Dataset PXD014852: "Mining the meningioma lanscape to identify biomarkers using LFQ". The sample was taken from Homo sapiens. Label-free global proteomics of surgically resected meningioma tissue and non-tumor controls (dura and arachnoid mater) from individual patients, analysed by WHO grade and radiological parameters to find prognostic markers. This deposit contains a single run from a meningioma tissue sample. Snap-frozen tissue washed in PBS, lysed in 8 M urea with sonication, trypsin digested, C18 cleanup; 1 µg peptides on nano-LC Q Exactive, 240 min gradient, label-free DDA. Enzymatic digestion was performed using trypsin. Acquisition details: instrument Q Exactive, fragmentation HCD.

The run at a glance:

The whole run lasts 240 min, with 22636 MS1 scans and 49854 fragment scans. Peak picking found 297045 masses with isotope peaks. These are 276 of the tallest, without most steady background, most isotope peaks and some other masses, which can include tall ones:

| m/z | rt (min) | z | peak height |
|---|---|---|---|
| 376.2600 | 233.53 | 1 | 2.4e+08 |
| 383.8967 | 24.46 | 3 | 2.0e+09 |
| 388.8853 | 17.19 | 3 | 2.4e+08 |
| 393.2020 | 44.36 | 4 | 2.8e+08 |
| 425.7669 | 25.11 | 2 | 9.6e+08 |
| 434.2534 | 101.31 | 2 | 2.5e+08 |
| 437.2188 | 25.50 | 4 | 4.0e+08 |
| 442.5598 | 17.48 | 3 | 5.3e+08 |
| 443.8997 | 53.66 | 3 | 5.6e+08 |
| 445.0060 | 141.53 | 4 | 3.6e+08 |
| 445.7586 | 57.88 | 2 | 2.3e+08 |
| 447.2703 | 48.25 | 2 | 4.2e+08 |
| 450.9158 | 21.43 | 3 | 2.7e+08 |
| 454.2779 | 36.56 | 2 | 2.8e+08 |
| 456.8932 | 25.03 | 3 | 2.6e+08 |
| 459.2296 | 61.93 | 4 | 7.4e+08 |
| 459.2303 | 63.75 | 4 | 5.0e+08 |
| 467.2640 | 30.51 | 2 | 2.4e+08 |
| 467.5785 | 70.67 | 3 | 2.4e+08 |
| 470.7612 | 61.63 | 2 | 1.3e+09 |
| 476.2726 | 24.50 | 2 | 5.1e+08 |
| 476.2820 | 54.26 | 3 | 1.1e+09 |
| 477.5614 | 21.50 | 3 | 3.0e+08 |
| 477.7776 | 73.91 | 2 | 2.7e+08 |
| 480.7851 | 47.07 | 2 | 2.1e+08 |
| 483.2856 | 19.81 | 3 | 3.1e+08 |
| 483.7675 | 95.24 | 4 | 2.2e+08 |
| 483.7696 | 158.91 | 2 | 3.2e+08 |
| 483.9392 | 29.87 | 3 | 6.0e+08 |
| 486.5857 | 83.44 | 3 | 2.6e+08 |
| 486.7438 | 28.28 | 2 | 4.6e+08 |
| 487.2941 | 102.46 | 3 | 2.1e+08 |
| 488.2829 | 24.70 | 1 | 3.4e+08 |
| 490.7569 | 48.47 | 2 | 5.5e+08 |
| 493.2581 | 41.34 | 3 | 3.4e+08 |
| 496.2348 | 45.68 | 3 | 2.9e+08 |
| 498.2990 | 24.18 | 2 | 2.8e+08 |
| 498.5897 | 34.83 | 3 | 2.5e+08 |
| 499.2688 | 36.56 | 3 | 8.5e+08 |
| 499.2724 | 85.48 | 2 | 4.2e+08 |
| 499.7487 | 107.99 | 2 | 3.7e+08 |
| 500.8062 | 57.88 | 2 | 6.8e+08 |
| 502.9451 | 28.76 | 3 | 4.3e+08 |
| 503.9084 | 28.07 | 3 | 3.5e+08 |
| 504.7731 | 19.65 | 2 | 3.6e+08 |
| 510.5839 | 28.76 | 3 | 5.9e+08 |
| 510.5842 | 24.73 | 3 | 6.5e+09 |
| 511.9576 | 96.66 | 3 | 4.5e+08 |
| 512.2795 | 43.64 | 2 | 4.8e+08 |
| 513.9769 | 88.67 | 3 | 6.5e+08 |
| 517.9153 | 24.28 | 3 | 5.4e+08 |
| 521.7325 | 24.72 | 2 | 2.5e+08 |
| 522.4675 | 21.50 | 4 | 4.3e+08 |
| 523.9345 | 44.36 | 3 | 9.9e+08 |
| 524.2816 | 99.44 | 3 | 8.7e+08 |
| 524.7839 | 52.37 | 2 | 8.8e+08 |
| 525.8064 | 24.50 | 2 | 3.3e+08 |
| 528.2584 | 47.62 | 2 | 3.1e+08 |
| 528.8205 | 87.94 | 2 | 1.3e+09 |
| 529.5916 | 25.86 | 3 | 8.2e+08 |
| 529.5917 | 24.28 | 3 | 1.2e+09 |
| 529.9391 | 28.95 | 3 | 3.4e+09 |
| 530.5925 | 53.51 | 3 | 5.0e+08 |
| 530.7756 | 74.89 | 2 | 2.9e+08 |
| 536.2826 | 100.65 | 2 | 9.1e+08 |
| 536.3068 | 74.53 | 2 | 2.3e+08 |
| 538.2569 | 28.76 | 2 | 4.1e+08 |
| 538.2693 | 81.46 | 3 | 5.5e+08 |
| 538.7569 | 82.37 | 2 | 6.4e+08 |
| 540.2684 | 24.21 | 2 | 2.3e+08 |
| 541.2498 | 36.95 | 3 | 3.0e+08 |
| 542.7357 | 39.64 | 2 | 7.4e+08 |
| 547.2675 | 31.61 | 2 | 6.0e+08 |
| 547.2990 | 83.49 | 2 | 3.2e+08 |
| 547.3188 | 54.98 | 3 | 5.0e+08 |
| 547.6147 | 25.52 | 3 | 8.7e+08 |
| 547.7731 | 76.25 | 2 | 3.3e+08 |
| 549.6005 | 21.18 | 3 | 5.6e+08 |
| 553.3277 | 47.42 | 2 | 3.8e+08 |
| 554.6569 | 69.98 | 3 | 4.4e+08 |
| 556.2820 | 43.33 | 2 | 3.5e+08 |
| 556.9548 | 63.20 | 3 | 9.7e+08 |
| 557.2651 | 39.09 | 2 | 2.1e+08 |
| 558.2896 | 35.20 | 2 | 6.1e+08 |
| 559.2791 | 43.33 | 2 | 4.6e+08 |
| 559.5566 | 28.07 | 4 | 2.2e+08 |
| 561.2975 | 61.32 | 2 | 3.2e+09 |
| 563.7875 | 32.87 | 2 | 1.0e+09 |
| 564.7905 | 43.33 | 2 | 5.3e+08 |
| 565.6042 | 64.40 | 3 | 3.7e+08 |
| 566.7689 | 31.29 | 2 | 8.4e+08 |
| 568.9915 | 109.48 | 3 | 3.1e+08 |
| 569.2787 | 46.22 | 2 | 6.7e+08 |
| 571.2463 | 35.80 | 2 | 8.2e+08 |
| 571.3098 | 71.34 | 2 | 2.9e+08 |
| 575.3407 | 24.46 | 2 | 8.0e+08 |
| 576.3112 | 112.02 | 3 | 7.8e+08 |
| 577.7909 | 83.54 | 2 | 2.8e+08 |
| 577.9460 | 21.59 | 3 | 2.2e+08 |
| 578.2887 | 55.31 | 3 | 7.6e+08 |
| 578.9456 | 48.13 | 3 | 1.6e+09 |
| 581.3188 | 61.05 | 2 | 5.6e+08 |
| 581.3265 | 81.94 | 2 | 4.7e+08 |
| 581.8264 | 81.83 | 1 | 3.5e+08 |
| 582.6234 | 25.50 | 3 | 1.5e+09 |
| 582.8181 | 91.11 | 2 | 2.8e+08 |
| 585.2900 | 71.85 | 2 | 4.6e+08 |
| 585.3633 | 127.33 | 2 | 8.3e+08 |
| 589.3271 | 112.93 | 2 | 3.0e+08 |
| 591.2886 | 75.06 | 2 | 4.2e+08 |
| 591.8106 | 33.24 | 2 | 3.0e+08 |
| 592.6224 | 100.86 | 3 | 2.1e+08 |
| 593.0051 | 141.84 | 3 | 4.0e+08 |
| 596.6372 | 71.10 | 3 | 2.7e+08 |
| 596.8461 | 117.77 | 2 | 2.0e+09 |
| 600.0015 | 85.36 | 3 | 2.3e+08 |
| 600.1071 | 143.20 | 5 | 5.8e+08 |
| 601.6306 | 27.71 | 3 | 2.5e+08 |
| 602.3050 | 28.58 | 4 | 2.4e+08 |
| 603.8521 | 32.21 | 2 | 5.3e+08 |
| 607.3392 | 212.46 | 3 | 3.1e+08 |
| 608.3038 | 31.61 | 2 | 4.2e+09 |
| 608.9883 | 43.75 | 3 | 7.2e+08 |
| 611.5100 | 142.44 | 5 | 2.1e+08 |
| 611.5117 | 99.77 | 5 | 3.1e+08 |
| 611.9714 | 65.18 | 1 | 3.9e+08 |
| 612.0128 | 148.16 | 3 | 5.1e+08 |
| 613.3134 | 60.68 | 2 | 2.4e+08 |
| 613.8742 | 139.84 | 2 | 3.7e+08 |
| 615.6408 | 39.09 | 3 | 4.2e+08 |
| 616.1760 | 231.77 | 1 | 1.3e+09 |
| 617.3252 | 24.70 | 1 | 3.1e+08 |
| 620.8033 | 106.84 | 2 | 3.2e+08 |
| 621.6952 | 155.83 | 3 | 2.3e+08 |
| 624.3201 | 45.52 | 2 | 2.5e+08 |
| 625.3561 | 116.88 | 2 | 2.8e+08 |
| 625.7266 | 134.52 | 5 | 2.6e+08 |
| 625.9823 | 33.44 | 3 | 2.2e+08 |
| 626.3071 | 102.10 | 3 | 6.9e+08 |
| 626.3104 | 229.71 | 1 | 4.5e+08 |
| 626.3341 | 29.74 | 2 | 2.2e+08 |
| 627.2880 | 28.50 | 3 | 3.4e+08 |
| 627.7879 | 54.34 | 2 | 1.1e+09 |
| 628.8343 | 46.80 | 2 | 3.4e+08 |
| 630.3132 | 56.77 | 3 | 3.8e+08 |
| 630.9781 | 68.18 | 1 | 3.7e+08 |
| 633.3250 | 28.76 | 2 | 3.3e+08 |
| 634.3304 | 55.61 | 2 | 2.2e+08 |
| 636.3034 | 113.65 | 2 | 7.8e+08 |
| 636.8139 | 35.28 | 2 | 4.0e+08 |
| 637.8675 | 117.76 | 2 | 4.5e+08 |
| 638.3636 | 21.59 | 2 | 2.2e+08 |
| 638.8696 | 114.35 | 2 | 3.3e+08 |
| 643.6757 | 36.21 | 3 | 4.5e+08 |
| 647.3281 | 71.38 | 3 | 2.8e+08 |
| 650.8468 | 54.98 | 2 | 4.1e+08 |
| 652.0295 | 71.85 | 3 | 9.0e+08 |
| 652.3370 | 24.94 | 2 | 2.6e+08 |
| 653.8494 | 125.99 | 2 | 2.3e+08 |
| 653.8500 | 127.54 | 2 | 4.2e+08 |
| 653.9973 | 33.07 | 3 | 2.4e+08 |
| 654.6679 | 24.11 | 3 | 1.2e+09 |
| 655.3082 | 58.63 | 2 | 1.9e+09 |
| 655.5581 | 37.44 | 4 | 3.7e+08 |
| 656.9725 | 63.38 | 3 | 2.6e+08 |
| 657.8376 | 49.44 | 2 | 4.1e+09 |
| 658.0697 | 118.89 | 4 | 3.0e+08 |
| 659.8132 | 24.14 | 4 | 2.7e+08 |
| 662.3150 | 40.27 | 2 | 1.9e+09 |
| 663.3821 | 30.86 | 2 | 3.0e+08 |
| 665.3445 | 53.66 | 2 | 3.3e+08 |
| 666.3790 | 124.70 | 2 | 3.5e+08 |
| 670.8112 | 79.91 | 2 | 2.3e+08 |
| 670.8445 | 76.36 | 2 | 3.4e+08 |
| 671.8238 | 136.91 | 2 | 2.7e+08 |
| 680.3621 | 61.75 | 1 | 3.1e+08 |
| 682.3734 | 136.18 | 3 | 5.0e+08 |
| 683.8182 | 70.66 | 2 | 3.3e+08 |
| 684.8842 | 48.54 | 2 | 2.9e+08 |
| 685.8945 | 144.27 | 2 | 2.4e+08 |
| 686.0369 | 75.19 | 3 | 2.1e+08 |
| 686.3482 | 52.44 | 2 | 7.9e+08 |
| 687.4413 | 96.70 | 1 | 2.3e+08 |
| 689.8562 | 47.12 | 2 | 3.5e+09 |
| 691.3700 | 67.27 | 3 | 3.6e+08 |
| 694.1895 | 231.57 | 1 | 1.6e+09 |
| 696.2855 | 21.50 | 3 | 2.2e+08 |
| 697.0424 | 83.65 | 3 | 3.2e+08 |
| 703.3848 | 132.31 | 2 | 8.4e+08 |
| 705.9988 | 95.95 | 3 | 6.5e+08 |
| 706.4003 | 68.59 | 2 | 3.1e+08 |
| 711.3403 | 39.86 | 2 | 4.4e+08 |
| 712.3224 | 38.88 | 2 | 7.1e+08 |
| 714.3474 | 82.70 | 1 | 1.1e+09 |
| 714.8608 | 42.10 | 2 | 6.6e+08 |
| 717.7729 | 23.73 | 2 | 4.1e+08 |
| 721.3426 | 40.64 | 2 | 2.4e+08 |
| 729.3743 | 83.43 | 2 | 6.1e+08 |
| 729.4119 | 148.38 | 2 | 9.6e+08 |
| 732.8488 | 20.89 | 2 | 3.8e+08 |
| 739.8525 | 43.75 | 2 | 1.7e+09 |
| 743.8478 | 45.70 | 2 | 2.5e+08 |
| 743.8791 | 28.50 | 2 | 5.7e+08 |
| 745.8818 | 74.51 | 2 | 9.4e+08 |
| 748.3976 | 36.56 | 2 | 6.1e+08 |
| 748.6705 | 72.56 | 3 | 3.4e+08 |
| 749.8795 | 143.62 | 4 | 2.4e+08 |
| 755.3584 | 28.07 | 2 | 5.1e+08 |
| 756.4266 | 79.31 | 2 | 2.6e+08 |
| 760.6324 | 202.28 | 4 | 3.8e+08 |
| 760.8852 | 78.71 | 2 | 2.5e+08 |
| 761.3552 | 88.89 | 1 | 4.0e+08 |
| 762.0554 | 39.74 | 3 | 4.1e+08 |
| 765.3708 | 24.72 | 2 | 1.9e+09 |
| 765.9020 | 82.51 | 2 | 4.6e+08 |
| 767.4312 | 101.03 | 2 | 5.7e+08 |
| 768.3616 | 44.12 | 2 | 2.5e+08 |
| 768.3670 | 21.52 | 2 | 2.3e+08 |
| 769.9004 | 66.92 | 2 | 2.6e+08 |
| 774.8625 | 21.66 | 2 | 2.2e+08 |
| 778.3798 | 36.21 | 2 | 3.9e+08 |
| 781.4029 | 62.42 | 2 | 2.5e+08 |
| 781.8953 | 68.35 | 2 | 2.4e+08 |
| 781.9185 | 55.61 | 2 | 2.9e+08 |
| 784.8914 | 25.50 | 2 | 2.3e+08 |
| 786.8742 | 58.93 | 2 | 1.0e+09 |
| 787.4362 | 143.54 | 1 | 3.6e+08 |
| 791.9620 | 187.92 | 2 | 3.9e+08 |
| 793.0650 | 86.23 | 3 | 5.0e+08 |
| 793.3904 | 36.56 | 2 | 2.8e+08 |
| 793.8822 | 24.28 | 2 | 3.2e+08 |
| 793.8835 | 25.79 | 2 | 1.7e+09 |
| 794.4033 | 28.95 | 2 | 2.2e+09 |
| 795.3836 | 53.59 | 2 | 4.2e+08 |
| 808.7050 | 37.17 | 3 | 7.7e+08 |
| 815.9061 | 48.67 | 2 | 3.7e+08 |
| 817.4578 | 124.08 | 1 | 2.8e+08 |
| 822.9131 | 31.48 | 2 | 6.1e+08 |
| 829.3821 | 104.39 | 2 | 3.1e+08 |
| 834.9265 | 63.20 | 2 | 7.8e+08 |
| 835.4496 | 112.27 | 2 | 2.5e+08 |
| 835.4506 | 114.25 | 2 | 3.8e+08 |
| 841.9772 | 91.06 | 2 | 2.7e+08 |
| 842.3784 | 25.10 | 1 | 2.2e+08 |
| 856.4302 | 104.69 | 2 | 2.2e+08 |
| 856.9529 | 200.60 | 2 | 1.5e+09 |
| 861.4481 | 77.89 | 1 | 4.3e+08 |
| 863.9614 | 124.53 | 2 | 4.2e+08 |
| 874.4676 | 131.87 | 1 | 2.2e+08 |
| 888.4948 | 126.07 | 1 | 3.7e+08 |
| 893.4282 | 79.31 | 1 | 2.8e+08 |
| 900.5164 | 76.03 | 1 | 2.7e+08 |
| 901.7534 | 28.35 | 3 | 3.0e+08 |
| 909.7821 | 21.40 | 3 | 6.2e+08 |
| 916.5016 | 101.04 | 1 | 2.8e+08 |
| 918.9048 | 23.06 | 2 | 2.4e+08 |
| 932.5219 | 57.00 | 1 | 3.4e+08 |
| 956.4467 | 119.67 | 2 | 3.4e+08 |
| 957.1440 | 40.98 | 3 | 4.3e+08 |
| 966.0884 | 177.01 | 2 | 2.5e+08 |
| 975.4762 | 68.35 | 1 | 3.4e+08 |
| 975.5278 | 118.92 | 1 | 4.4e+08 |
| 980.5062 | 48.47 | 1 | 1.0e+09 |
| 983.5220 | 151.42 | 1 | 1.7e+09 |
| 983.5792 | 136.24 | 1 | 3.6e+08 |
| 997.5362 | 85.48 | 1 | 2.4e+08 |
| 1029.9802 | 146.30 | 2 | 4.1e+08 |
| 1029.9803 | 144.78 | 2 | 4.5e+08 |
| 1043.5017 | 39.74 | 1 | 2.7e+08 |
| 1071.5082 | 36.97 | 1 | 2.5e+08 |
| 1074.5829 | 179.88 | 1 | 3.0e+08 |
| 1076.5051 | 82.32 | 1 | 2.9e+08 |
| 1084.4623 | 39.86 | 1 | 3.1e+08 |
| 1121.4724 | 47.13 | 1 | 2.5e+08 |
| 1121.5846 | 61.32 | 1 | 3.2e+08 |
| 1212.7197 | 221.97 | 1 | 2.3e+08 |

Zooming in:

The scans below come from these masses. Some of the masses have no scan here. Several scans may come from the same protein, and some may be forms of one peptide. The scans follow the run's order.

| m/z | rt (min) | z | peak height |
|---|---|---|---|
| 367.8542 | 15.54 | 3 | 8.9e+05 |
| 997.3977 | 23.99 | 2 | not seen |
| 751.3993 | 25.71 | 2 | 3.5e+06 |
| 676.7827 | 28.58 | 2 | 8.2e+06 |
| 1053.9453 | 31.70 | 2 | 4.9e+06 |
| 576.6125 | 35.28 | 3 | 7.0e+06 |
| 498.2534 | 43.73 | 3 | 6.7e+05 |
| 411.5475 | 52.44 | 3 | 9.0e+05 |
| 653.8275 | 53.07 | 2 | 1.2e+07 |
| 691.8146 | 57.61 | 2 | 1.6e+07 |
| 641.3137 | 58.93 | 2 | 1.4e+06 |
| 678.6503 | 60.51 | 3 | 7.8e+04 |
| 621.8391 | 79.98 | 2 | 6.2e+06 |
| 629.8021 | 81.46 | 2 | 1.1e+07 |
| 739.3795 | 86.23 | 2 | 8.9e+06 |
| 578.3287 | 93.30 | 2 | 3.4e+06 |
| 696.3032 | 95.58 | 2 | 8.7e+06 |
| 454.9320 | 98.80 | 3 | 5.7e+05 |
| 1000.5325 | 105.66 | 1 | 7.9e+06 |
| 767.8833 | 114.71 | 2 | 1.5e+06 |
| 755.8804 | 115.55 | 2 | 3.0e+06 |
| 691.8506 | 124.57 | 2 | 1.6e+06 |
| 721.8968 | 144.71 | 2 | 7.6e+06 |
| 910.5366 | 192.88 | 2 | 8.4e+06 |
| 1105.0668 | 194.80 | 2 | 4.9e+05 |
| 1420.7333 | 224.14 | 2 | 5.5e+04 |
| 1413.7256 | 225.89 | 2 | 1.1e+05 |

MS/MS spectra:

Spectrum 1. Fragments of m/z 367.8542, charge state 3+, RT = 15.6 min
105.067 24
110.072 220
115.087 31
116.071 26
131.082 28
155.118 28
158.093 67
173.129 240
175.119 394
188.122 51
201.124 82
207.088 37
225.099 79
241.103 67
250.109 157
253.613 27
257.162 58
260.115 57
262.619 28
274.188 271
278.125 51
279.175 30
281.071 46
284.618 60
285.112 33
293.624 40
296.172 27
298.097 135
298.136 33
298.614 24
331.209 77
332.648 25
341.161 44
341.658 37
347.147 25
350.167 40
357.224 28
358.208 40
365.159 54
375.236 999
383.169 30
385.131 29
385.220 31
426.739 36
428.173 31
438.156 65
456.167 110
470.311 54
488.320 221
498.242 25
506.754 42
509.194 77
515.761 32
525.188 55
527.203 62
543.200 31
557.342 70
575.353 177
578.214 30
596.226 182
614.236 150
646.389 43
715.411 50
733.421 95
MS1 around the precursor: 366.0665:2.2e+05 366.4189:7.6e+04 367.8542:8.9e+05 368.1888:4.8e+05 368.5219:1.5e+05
Ranking:
1) SENPGEISLR 90%
What each peak is: 175.12 = y1; 375.24 = y3; 188.12 = y3 2+; 488.32 = y4; 158.09 = y1-NH3; 357.22 = y3-H2O; 358.21 = y3-NH3; 470.31 = y4-H2O

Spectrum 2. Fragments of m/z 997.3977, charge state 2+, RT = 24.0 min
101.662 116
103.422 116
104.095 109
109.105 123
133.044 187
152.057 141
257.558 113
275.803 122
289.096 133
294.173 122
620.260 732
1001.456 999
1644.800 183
Ranking:
1) C[Carbamidomethyl]QC[Carbamidomethyl]SDNIDPNAVGNC[Carbamidomethyl]NR 60%
What each peak is: 620.26 = y5; 1001.46 = y9; 289.10 = b2; 133.04 = a1

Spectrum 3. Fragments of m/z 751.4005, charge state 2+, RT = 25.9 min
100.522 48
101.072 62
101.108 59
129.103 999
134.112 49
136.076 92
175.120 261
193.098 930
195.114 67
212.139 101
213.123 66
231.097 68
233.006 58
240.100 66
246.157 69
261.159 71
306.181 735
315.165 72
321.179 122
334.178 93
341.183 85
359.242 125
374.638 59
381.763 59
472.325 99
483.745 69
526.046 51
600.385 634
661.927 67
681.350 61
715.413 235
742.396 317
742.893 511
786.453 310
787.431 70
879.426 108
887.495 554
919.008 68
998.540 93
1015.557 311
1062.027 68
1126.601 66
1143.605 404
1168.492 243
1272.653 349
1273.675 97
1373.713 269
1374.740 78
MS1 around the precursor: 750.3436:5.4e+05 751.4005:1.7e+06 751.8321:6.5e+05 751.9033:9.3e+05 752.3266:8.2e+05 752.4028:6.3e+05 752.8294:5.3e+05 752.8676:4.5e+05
Ranking:
1) KTEQQTADQLLAR 99%
What each peak is: 175.12 = y1; 246.16 = y2; 359.24 = y3; 472.33 = y4; 600.39 = y5; 715.41 = y6; 786.45 = y7; 887.50 = y8; 1015.56 = y9; 1143.61 = y10; 1272.65 = y11; 1373.71 = y12; 998.54 = y9-NH3; 1126.60 = y10-NH3; 212.14 = b2-H2O; 213.12 = b2-NH3; 341.18 = b3-H2O; 101.11 = a1; 742.40 = precursor-H2O 2+; 742.89 = precursor-NH3 2+; 231.10 = int(TE); 101.07 = Q immonium

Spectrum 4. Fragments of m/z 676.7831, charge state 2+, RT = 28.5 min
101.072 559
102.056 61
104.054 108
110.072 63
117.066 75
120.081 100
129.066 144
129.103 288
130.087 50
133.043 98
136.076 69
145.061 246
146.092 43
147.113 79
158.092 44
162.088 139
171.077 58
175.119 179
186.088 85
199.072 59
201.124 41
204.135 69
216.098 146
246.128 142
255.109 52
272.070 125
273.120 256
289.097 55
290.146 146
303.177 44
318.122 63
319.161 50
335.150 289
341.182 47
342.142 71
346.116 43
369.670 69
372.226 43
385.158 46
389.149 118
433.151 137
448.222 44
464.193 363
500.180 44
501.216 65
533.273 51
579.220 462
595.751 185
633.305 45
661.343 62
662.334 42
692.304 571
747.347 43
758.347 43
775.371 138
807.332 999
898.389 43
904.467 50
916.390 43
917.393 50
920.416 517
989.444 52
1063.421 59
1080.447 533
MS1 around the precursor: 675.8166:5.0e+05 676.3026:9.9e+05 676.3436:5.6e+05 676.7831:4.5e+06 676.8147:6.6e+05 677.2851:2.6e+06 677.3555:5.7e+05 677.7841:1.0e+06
Ranking:
1) SGQC[Carbamidomethyl]LDIDEC[Carbamidomethyl]R 99%
What each peak is: 175.12 = y1; 335.15 = y2; 464.19 = y3; 579.22 = y4; 692.30 = y5; 807.33 = y6; 920.42 = y7; 1080.45 = y8; 145.06 = b2; 273.12 = b3; 433.15 = b4; 158.09 = y1-NH3; 318.12 = y2-NH3; 1063.42 = y8-NH3; 595.75 = y9-H2O 2+; 255.11 = b3-H2O; 117.07 = a2; 186.09 = int(GQ); 289.10 = int(QC[Carbamidomethyl]); 346.12 = int(GQC[Carbamidomethyl]); 389.15 = int(C[Carbamidomethyl]LD); 101.07 = Q immonium; 102.06 = E immonium; 133.04 = C(cam) immonium

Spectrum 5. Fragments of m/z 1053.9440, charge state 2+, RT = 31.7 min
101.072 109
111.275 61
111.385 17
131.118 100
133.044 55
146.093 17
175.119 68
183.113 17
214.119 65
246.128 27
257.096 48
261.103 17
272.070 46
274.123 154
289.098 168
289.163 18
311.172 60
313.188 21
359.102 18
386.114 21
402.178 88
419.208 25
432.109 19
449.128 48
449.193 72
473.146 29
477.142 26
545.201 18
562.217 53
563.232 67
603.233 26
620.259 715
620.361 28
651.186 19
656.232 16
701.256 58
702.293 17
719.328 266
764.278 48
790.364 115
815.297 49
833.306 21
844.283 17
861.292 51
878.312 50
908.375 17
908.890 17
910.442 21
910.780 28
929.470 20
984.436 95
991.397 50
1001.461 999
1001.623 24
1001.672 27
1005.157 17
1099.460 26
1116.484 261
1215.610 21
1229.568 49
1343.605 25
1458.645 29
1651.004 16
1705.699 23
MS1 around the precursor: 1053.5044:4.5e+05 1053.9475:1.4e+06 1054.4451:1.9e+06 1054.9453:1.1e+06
Ranking:
1) LC[Carbamidomethyl]QC[Carbamidomethyl]SDNIDPNAVGNC[Carbamidomethyl]NR 99%
What each peak is: 175.12 = y1; 289.16 = y2; 449.19 = y3; 563.23 = y4; 620.26 = y5; 719.33 = y6; 790.36 = y7; 1001.46 = y9; 1116.48 = y10; 1229.57 = y11; 1343.61 = y12; 1458.65 = y13; 1705.70 = y15; 274.12 = b2; 402.18 = b3; 562.22 = b4; 764.28 = b6; 878.31 = b7; 991.40 = b8; 603.23 = y5-NH3; 702.29 = y6-NH3; 984.44 = y9-NH3; 1099.46 = y10-NH3; 908.38 = y16-H2O 2+; 861.29 = b7-NH3; 246.13 = a2; 261.10 = int(C[Carbamidomethyl]Q-CO); 289.10 = int(C[Carbamidomethyl]Q); 449.13 = int(C[Carbamidomethyl]QC[Carbamidomethyl]); 477.14 = int(C[Carbamidomethyl]SDN); 101.07 = Q immonium; 133.04 = C(cam) immonium

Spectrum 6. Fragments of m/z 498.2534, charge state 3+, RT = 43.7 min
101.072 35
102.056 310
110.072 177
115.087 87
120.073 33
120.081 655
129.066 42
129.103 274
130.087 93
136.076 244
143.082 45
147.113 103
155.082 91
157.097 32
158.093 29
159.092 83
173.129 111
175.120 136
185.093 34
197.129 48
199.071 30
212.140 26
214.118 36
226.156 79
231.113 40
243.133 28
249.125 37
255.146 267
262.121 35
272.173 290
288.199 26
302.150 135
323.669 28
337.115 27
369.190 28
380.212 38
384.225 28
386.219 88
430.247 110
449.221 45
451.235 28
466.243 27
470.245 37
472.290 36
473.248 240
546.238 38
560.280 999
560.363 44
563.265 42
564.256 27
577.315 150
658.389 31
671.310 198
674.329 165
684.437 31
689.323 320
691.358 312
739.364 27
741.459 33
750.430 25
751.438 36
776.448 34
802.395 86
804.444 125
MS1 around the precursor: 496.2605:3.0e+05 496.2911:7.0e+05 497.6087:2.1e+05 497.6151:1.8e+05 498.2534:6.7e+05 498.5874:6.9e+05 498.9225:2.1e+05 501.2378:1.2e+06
Ranking:
1) KPGFFNLESSNPR 90%
What each peak is: 175.12 = y1; 272.17 = y2; 386.22 = y3; 473.25 = y4; 560.28 = y5; 689.32 = y6; 226.16 = b2; 430.25 = b4; 577.32 = b5; 691.36 = b6; 804.44 = b7; 158.09 = y1-NH3; 255.15 = y2-NH3; 369.19 = y3-NH3; 671.31 = y6-H2O; 674.33 = b6-NH3; 776.45 = a7; 155.08 = int(PG); 243.13 = int(LE); 262.12 = int(FN); 302.15 = int(PGF); 449.22 = int(PGFF); 563.27 = int(PGFFN); 102.06 = E immonium; 120.08 = F immonium

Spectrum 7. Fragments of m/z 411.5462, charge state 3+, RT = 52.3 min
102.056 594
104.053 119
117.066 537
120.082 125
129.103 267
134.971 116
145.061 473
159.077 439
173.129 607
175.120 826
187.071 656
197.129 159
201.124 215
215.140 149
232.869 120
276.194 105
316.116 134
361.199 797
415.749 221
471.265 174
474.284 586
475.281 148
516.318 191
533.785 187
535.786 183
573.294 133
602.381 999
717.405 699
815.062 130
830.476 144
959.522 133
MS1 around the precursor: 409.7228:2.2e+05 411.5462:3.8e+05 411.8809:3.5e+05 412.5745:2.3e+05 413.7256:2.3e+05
Ranking:
1) SGEELDKLWR 99%
What each peak is: 175.12 = y1; 361.20 = y2; 474.28 = y3; 602.38 = y4; 717.41 = y5; 830.48 = y6; 415.75 = y6 2+; 959.52 = y7; 573.29 = y9 2+; 145.06 = b2; 471.27 = y7-H2O 2+; 535.79 = y8-H2O 2+; 117.07 = a2; 159.08 = int(GE-CO); 187.07 = int(GE); 316.12 = int(GEE); 102.06 = E immonium

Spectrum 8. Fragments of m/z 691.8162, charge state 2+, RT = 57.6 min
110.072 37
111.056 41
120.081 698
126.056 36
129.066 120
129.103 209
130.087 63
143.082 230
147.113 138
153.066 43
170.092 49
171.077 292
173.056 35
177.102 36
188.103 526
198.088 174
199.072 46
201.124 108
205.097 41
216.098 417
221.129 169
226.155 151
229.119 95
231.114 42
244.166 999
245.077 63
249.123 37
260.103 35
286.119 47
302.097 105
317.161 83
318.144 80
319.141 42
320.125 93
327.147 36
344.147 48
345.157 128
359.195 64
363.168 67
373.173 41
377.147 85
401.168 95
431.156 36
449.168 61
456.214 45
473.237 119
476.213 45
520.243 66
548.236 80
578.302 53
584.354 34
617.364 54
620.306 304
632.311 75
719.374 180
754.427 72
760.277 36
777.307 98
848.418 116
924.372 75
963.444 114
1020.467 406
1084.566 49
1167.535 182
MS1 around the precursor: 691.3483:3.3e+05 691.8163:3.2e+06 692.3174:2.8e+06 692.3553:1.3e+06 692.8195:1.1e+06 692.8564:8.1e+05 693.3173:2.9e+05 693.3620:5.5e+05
Ranking:
1) NTFGDEVFNDPK 99%
What each peak is: 147.11 = y1; 244.17 = y2; 359.20 = y3; 473.24 = y4; 620.31 = y5; 719.37 = y6; 848.42 = y7; 963.44 = y8; 1020.47 = y9; 1167.54 = y10; 216.10 = b2; 363.17 = b3; 129.10 = y1-H2O; 130.09 = y1-NH3; 226.16 = y2-H2O; 456.21 = y4-NH3; 198.09 = b2-H2O; 199.07 = b2-NH3; 345.16 = b3-H2O; 188.10 = a2; 173.06 = int(GD); 177.10 = int(FG-CO); 201.12 = int(EV-CO); 205.10 = int(FG); 221.13 = int(TF-CO); 229.12 = int(EV); 231.11 = int(TF-H2O); 245.08 = int(DE); 249.12 = int(TF); 302.10 = int(GDE); 320.13 = int(FGD); 344.15 = int(DEV); 377.15 = int(FND); 401.17 = int(GDEV); 449.17 = int(FGDE); 476.21 = int(VFND); 120.08 = F immonium

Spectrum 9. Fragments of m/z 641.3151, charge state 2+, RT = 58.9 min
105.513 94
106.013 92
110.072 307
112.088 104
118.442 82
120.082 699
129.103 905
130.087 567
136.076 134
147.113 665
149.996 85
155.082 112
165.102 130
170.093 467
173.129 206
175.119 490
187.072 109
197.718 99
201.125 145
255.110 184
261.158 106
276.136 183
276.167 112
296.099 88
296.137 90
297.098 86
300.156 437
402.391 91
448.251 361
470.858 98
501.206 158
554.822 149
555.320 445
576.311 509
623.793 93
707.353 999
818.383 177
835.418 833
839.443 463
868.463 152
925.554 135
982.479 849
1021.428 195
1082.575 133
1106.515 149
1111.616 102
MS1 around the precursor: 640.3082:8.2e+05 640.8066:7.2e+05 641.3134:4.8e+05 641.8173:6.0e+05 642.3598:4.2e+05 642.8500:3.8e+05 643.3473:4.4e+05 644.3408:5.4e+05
Ranking:
1) ADIFQMQATTR 99%
What each peak is: 175.12 = y1; 276.17 = y2; 448.25 = y4; 576.31 = y5; 707.35 = y6; 835.42 = y7; 982.48 = y8; 187.07 = b2; 300.16 = b3; 818.38 = y7-NH3; 261.16 = int(IF); 276.14 = int(FQ); 112.09 = R-NH3 immonium; 120.08 = F immonium

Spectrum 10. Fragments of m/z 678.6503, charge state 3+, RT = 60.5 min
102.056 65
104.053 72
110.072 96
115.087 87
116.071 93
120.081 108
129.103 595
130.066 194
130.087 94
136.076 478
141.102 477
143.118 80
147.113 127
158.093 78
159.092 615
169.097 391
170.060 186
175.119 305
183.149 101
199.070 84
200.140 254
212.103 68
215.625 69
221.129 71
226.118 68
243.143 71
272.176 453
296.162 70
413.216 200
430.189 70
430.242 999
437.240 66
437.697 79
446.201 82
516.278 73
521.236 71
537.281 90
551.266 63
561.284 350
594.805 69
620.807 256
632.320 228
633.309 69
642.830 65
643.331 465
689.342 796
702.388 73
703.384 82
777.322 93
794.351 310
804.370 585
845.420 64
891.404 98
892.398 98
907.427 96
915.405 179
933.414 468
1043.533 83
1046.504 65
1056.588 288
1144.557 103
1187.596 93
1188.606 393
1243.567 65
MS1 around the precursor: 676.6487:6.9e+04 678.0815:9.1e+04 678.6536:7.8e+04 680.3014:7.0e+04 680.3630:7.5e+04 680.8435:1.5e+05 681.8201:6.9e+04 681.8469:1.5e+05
Ranking:
1) WSNKYDPPLEDGAMPSAR 99%
What each peak is: 175.12 = y1; 430.24 = y4; 215.63 = y4 2+; 561.28 = y5; 632.32 = y6; 689.34 = y7; 804.37 = y8; 933.41 = y9; 1046.50 = y10; 620.81 = y12 2+; 794.35 = b6; 891.40 = b7; 446.20 = b7 2+; 158.09 = y1-NH3; 413.22 = y4-NH3; 915.41 = y9-H2O; 777.32 = b6-NH3; 437.24 = int(PPLE); 521.24 = int(NKYD); 102.06 = E immonium; 104.05 = M immonium; 136.08 = Y immonium; 159.09 = W immonium

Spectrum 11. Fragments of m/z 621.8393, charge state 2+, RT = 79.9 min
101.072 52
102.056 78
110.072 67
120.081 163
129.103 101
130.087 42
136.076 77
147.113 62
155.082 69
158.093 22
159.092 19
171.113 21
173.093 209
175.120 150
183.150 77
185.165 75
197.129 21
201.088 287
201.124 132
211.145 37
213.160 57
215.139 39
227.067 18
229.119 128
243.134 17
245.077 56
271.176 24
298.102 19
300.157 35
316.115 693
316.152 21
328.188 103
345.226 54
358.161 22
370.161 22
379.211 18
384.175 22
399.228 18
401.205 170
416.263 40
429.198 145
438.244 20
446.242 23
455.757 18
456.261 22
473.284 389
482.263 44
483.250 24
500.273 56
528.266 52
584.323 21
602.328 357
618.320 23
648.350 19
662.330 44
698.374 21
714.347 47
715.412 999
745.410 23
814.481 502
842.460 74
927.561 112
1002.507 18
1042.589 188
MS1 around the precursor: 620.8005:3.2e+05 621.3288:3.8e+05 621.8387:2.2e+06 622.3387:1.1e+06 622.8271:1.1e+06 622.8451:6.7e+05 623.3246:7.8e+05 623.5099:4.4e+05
Ranking:
1) AEDLVLEGAGLR 99%
What each peak is: 175.12 = y1; 345.23 = y3; 416.26 = y4; 473.28 = y5; 602.33 = y6; 715.41 = y7; 814.48 = y8; 927.56 = y9; 1042.59 = y10; 201.09 = b2; 316.12 = b3; 429.20 = b4; 528.27 = b5; 158.09 = y1-NH3; 271.18 = y2-NH3; 456.26 = y5-NH3; 298.10 = b3-H2O; 173.09 = a2; 401.21 = a4; 500.27 = a5; 171.11 = int(GL); 185.17 = int(LV-CO); 201.12 = int(DL-CO); 213.16 = int(LV); 215.14 = int(LE-CO); 227.07 = int(ED-H2O); 229.12 = int(DL); 243.13 = int(LE); 245.08 = int(ED); 300.16 = int(LEG); 328.19 = int(DLV); 358.16 = int(EDL); 102.06 = E immonium

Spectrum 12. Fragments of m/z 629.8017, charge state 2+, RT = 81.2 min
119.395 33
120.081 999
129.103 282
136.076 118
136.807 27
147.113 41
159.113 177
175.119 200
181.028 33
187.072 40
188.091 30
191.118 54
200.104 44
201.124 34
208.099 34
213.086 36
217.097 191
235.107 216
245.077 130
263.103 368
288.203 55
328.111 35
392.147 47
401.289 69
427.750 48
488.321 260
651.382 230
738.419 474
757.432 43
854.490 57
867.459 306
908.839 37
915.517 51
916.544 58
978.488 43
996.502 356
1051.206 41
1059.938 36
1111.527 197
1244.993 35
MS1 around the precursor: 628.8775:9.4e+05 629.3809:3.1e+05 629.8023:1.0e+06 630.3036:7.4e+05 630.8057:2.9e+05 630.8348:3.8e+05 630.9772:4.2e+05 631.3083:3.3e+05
Ranking:
1) FDEESYSLLR 99%
What each peak is: 175.12 = y1; 288.20 = y2; 401.29 = y3; 488.32 = y4; 651.38 = y5; 738.42 = y6; 867.46 = y7; 996.50 = y8; 1111.53 = y9; 263.10 = b2; 392.15 = b3; 978.49 = y8-H2O; 235.11 = a2; 201.12 = int(SL); 245.08 = int(DE); 120.08 = F immonium; 136.08 = Y immonium

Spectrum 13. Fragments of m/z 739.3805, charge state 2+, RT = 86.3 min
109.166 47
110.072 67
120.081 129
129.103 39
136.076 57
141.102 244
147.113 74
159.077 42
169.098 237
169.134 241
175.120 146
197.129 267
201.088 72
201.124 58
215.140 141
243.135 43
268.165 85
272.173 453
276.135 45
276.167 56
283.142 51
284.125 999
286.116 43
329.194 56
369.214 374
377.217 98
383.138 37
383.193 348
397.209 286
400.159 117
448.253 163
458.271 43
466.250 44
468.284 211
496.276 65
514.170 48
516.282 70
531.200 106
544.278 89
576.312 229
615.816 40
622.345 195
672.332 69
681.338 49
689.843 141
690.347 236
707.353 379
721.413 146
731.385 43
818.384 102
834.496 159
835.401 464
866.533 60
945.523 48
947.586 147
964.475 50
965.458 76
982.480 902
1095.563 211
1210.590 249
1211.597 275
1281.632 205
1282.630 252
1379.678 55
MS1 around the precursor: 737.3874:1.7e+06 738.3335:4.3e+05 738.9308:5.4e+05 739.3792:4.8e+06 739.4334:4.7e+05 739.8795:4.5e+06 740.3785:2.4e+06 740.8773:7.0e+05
Relative to scan 9, the neutral mass is about 196.13 Da heavier. Shared peaks include scan 9's y1, y2, y4, y5, y6, y7 and y8. Moved by the same mass: scan 9's b2 to 383.19 (b4 here), b3 to 496.28 (b5 here).
Ranking:
1) VPADIFQMQATTR 99%
What each peak is: 175.12 = y1; 276.17 = y2; 377.22 = y3; 448.25 = y4; 576.31 = y5; 707.35 = y6; 835.40 = y7; 982.48 = y8; 1095.56 = y9; 1210.59 = y10; 1281.63 = y11; 689.84 = y12 2+; 197.13 = b2; 268.17 = b3; 383.19 = b4; 496.28 = b5; 818.38 = y7-NH3; 964.48 = y8-H2O; 965.46 = y8-NH3; 681.34 = y12-NH3 2+; 169.13 = a2; 468.28 = a5; 141.10 = int(PA-CO); 169.10 = int(PA); 276.14 = int(FQ); 284.13 = int(PAD); 397.21 = int(PADI); 544.28 = int(PADIF); 672.33 = int(PADIFQ); 120.08 = F immonium; 690.35 = y12 2+ isotope; 1211.60 = y10 isotope; 1282.63 = y11 isotope

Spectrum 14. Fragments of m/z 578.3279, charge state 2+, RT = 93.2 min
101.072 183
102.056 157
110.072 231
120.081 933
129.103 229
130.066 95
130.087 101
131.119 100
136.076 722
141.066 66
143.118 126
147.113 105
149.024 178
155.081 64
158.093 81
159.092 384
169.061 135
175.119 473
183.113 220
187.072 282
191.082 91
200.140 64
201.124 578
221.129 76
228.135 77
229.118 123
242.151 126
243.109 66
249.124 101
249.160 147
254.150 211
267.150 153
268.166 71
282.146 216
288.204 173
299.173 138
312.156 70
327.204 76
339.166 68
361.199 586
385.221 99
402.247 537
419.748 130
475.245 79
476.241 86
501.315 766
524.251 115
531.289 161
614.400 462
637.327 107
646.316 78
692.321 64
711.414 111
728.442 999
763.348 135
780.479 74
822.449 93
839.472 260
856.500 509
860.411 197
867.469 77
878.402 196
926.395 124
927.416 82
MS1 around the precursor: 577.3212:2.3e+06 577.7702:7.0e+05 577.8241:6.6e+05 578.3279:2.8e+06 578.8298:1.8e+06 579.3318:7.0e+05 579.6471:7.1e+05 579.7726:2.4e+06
Ranking:
1) EGLQNLVNLR 99%
What each peak is: 175.12 = y1; 288.20 = y2; 402.25 = y3; 501.32 = y4; 614.40 = y5; 728.44 = y6; 856.50 = y7; 187.07 = b2; 158.09 = y1-NH3; 385.22 = y3-NH3; 711.41 = y6-NH3; 839.47 = y7-NH3; 169.06 = b2-H2O; 282.15 = b3-H2O; 524.25 = b5-H2O; 637.33 = b6-H2O; 102.06 = a1; 200.14 = int(NL-CO); 228.14 = int(NL); 242.15 = int(LQ); 243.11 = int(QN); 299.17 = int(GLQ); 327.20 = int(NLV); 101.07 = Q immonium

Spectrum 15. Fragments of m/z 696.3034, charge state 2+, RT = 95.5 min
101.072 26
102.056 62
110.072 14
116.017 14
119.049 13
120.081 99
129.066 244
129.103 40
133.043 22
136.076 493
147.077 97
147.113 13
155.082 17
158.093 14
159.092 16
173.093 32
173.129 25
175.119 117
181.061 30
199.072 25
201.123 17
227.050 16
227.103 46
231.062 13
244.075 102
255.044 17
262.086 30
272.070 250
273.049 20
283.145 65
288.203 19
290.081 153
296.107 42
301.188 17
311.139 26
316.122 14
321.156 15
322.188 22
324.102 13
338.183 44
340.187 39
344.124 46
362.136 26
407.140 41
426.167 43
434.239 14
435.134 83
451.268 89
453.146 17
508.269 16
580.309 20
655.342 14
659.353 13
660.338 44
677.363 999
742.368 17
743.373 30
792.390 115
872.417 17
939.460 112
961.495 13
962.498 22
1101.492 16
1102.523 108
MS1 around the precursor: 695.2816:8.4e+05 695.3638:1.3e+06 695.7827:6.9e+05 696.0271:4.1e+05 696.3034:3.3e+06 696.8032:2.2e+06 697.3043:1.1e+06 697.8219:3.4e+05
Ranking:
1) EC[Carbamidomethyl]YFDPELYR 99%
What each peak is: 175.12 = y1; 338.18 = y2; 451.27 = y3; 580.31 = y4; 677.36 = y5; 792.39 = y6; 939.46 = y7; 1102.52 = y8; 290.08 = b2; 453.15 = b3; 158.09 = y1-NH3; 321.16 = y2-NH3; 434.24 = y3-NH3; 659.35 = y5-H2O; 660.34 = y5-NH3; 272.07 = b2-H2O; 435.13 = b3-H2O; 102.06 = a1; 262.09 = a2; 227.10 = int(PE); 283.15 = int(YF-CO); 296.11 = int(C[Carbamidomethyl]Y-CO); 311.14 = int(YF); 324.10 = int(C[Carbamidomethyl]Y); 340.19 = int(PEL); 426.17 = int(YFD); 120.08 = F immonium; 133.04 = C(cam) immonium; 136.08 = Y immonium

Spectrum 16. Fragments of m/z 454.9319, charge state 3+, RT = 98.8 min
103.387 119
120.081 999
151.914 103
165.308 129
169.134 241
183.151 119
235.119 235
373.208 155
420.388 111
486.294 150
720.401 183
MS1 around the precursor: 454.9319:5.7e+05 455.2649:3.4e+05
Ranking:
1) FPVISVPHLPEK 90%
What each peak is: 373.21 = y3; 486.29 = y4; 720.40 = y6; 235.12 = int(PH); 120.08 = F immonium

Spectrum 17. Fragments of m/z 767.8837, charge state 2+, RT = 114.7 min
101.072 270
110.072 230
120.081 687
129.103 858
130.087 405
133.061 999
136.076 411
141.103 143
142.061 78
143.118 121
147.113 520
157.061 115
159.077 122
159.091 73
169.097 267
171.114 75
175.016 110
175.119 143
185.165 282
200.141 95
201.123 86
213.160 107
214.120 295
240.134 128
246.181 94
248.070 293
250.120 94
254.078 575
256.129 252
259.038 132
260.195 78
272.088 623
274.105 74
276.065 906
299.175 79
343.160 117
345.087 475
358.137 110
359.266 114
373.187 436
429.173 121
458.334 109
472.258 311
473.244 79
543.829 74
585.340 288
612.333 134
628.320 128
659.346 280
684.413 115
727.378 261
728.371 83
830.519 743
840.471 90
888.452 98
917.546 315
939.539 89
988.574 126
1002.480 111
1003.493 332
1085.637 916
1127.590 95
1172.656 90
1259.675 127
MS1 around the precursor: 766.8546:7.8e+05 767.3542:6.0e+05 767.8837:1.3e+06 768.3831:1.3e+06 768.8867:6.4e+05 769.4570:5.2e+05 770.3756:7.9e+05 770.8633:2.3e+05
Ranking:
1) DC[Carbamidomethyl]SSPASPFQVLVK 99%
What each peak is: 147.11 = y1; 246.18 = y2; 359.27 = y3; 458.33 = y4; 830.52 = y7; 917.55 = y8; 988.57 = y9; 1085.64 = y10; 276.07 = b2; 129.10 = y1-H2O; 130.09 = y1-NH3; 345.09 = b3-H2O; 248.07 = a2; 256.13 = int(SPA); 343.16 = int(SSPA); 373.19 = int(PFQ); 472.26 = int(PFQV); 585.34 = int(PFQVL); 684.41 = int(PFQVLV); 101.07 = Q immonium; 120.08 = F immonium

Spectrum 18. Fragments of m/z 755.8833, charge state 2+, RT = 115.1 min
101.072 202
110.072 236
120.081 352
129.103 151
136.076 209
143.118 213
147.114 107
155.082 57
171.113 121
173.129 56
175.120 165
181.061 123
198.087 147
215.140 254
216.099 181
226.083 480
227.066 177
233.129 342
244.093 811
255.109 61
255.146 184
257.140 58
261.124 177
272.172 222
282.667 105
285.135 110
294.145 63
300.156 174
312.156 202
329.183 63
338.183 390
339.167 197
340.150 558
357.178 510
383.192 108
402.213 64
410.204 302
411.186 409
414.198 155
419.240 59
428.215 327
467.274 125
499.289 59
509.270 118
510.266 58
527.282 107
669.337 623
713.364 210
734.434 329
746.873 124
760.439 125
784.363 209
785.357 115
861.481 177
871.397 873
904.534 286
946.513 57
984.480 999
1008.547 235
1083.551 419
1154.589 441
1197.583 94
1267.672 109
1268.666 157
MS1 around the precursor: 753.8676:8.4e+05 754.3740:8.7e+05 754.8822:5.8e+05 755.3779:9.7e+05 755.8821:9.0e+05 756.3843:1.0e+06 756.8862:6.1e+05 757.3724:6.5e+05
Ranking:
1) QDIAVISDSYFPR 99%
What each peak is: 175.12 = y1; 272.17 = y2; 419.24 = y3; 669.34 = y5; 784.36 = y6; 871.40 = y7; 984.48 = y8; 1083.55 = y9; 1154.59 = y10; 1267.67 = y11; 244.09 = b2; 357.18 = b3; 428.22 = b4; 527.28 = b5; 255.15 = y2-NH3; 402.21 = y3-NH3; 226.08 = b2-H2O; 227.07 = b2-NH3; 339.17 = b3-H2O; 340.15 = b3-NH3; 410.20 = b4-H2O; 411.19 = b4-NH3; 509.27 = b5-H2O; 101.07 = a1; 216.10 = a2; 329.18 = a3; 499.29 = a5; 746.87 = precursor-H2O 2+; 143.12 = int(AV-CO); 171.11 = int(AV); 300.16 = int(DIA); 120.08 = F immonium; 136.08 = Y immonium; 1268.67 = y11 isotope

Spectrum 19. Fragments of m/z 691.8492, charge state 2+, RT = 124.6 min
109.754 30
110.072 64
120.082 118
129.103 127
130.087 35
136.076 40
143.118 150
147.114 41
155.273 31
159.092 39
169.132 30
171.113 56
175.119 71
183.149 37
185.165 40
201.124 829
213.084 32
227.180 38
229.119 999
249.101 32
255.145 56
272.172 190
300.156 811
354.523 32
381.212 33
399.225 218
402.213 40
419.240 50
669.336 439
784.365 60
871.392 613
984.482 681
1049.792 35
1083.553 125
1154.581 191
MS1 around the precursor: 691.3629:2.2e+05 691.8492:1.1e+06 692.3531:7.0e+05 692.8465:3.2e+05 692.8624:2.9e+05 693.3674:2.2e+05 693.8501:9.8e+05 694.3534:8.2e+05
Compared with scan 18, this peptide measures about 128.07 Da lighter. Shared peaks include that scan's y2, y3, y5, y6, y7, y8, y9 and y10. Moved by the same mass: scan 18's b5 to 399.23 (b4 here).
Ranking:
1) DIAVISDSYFPR 99%
What each peak is: 175.12 = y1; 272.17 = y2; 419.24 = y3; 669.34 = y5; 784.37 = y6; 871.39 = y7; 984.48 = y8; 1083.55 = y9; 1154.58 = y10; 229.12 = b2; 300.16 = b3; 399.23 = b4; 255.15 = y2-NH3; 402.21 = y3-NH3; 381.21 = b4-H2O; 201.12 = a2; 143.12 = int(AV-CO); 171.11 = int(AV); 120.08 = F immonium; 136.08 = Y immonium

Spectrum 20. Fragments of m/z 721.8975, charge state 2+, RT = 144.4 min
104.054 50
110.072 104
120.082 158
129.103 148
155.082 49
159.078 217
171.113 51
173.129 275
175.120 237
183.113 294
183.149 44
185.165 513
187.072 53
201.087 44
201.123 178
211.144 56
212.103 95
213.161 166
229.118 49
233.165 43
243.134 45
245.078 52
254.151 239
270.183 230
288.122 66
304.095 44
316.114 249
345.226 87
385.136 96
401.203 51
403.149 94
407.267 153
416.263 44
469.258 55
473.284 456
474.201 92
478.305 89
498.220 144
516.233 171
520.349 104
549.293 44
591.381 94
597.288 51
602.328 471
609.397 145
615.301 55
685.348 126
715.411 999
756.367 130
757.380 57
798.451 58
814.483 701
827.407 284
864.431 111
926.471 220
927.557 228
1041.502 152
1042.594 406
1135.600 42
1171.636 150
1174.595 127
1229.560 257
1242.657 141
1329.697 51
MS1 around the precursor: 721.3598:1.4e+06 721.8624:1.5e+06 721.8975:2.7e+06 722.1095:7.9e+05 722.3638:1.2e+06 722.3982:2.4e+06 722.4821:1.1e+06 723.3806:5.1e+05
Against scan 11, the neutral mass is about 200.12 Da heavier. Shared peaks include that scan's y3, y4, y5, y6, y7, y8, y9 and y10. Moved by the same mass: scan 11's b2 to 401.20 (b4 here), b3 to 516.23 (b5 here).
Ranking:
1) LSAEDLVLEGAGLR 99%
What each peak is: 175.12 = y1; 345.23 = y3; 416.26 = y4; 473.28 = y5; 602.33 = y6; 715.41 = y7; 814.48 = y8; 927.56 = y9; 1042.59 = y10; 1171.64 = y11; 1242.66 = y12; 1329.70 = y13; 201.12 = b2; 401.20 = b4; 516.23 = b5; 183.11 = b2-H2O; 254.15 = b3-H2O; 498.22 = b5-H2O; 173.13 = a2; 159.08 = int(SA); 171.11 = int(GL); 185.17 = int(LV-CO); 187.07 = int(EG); 201.09 = int(AE); 213.16 = int(LV); 229.12 = int(DL); 243.13 = int(LE); 245.08 = int(ED); 288.12 = int(SAE); 316.11 = int(AED); 403.15 = int(SAED)

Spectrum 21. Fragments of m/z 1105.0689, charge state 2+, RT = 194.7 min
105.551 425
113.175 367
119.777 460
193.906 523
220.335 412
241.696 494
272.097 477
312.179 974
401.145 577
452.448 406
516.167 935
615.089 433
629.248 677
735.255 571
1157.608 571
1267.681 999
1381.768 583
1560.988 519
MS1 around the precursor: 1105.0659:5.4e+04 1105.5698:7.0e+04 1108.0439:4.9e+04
Ranking:
1) [Carbamyl]-NNEDISIIPPLFTVSVDHR 40%
What each peak is: 312.18 = y2; 1267.68 = y11; 272.10 = b2; 401.15 = b3; 516.17 = b4; 629.25 = b5

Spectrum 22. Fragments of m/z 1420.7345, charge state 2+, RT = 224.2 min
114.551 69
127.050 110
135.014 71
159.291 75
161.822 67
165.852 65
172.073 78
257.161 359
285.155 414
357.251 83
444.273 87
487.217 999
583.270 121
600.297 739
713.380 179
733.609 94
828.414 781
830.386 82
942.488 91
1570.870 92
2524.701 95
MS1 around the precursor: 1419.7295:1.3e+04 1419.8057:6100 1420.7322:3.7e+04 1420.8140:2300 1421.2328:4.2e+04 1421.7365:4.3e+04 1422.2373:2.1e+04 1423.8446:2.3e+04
Ranking:
1) [Carbamidomethyl]-NLSDLIDLVPSLC[Carbamidomethyl]EDLLSSVDQPLK 40%
What each peak is: 357.25 = y3; 172.07 = b1; 285.16 = b2; 487.22 = b4; 600.30 = b5; 713.38 = b6; 828.41 = b7; 583.27 = b5-NH3; 257.16 = a2

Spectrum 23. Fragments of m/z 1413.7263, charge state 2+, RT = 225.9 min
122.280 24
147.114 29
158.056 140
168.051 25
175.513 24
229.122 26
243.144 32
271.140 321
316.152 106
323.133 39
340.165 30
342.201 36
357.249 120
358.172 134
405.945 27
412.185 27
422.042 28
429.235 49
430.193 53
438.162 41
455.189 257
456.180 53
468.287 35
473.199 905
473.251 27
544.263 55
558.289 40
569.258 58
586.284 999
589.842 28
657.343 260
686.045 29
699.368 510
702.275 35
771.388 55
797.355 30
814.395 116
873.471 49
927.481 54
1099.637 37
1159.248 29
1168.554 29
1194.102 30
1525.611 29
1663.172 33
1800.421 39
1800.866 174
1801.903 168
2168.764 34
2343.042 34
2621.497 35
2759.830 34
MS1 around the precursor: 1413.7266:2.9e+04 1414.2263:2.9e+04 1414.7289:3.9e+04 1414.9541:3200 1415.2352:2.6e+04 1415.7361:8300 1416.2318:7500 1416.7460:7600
Ranking:
1) [Carbamyl]-NLSDLIDLVPSLC[Carbamidomethyl]EDLLSSVDQPLK 90%
What each peak is: 147.11 = y1; 357.25 = y3; 873.47 = y8; 1099.64 = y10; 158.06 = b1; 271.14 = b2; 358.17 = b3; 473.20 = b4; 586.28 = b5; 699.37 = b6; 814.40 = b7; 927.48 = b8; 468.29 = y4-NH3; 340.17 = b3-H2O; 455.19 = b4-H2O; 569.26 = b5-NH3; 243.14 = a2; 558.29 = a5; 316.15 = int(LSD); 342.20 = int(DLI); 429.24 = int(LSDL); 430.19 = int(SVDQ); 702.28 = int(PSLC[Carbamidomethyl]ED)

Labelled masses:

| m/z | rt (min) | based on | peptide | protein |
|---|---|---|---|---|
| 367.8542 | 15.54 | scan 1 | SENPGEISLR | SNX18 |
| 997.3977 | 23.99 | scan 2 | C[Carbamidomethyl]QC[Carbamidomethyl]SDNIDPNAVGNC[Carbamidomethyl]NR (uncertain) | LAMC1, if the peptide is right |
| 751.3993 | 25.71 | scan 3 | KTEQQTADQLLAR | LAMC1 |
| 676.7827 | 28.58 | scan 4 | SGQC[Carbamidomethyl]LDIDEC[Carbamidomethyl]R | FBLN5 |
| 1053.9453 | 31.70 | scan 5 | LC[Carbamidomethyl]QC[Carbamidomethyl]SDNIDPNAVGNC[Carbamidomethyl]NR | LAMC1 |
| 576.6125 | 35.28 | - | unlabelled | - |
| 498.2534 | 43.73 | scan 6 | KPGFFNLESSNPR | LAMC1 |
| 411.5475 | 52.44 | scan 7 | SGEELDKLWR | LRPAP1 |
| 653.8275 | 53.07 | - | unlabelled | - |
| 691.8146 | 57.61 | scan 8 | NTFGDEVFNDPK | LAMC1 |
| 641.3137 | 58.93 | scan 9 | ADIFQMQATTR | FBLN5 |
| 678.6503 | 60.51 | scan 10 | WSNKYDPPLEDGAMPSAR | CAPZB |
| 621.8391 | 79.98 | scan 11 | AEDLVLEGAGLR | LAMC1 |
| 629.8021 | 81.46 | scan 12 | FDEESYSLLR | SSR4 |
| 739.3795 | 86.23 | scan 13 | VPADIFQMQATTR | FBLN5 |
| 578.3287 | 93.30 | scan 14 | EGLQNLVNLR | PPP1R7 |
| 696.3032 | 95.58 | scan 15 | EC[Carbamidomethyl]YFDPELYR | LAMC1 |
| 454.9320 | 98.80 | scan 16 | FPVISVPHLPEK | SNX18 |
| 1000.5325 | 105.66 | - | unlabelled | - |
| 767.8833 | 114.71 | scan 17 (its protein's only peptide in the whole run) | DC[Carbamidomethyl]SSPASPFQVLVK | BMPER (rests on one peptide) |
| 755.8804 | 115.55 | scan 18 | QDIAVISDSYFPR | LAMC1 |
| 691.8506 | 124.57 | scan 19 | DIAVISDSYFPR | LAMC1 |
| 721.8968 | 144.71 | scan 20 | LSAEDLVLEGAGLR | LAMC1 |
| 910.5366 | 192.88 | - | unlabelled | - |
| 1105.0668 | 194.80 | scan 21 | [Carbamyl]-NNEDISIIPPLFTVSVDHR (only a guess) | SSR4, if the peptide is right |
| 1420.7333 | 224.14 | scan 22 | [Carbamidomethyl]-NLSDLIDLVPSLC[Carbamidomethyl]EDLLSSVDQPLK (only a guess) | CAPZB, if the peptide is right |
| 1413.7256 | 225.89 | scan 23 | [Carbamyl]-NLSDLIDLVPSLC[Carbamidomethyl]EDLLSSVDQPLK | CAPZB |

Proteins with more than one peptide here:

- Scans 1 and 16: 2 peptides of Sorting nexin-18 (SNX18, Q96RF0). These scans cover residues 13-22 and 327-338 of its 628 residues.
- Scans 3, 5, 6, 8, 11, 15, 18, 19 and 20: 9 peptides of Laminin subunit gamma-1 (LAMC1, P11047). These scans cover residues 257-268, 350-359, 478-490, 545-557, 590-603, 827-844 and 1329-1341 of its 1609 residues. Scan 2 may belong here too.
- Scans 4, 9 and 13: 3 peptides of Fibulin-5 (FBLN5, Q9UBX5). These scans cover residues 37-47 and 361-373 of its 448 residues.
- Scans 10 and 23: 2 peptides of F-actin-capping protein subunit beta (CAPZB, P47756). These scans cover residues 24-48 and 75-92 of its 272 residues. Scan 22 may belong here too.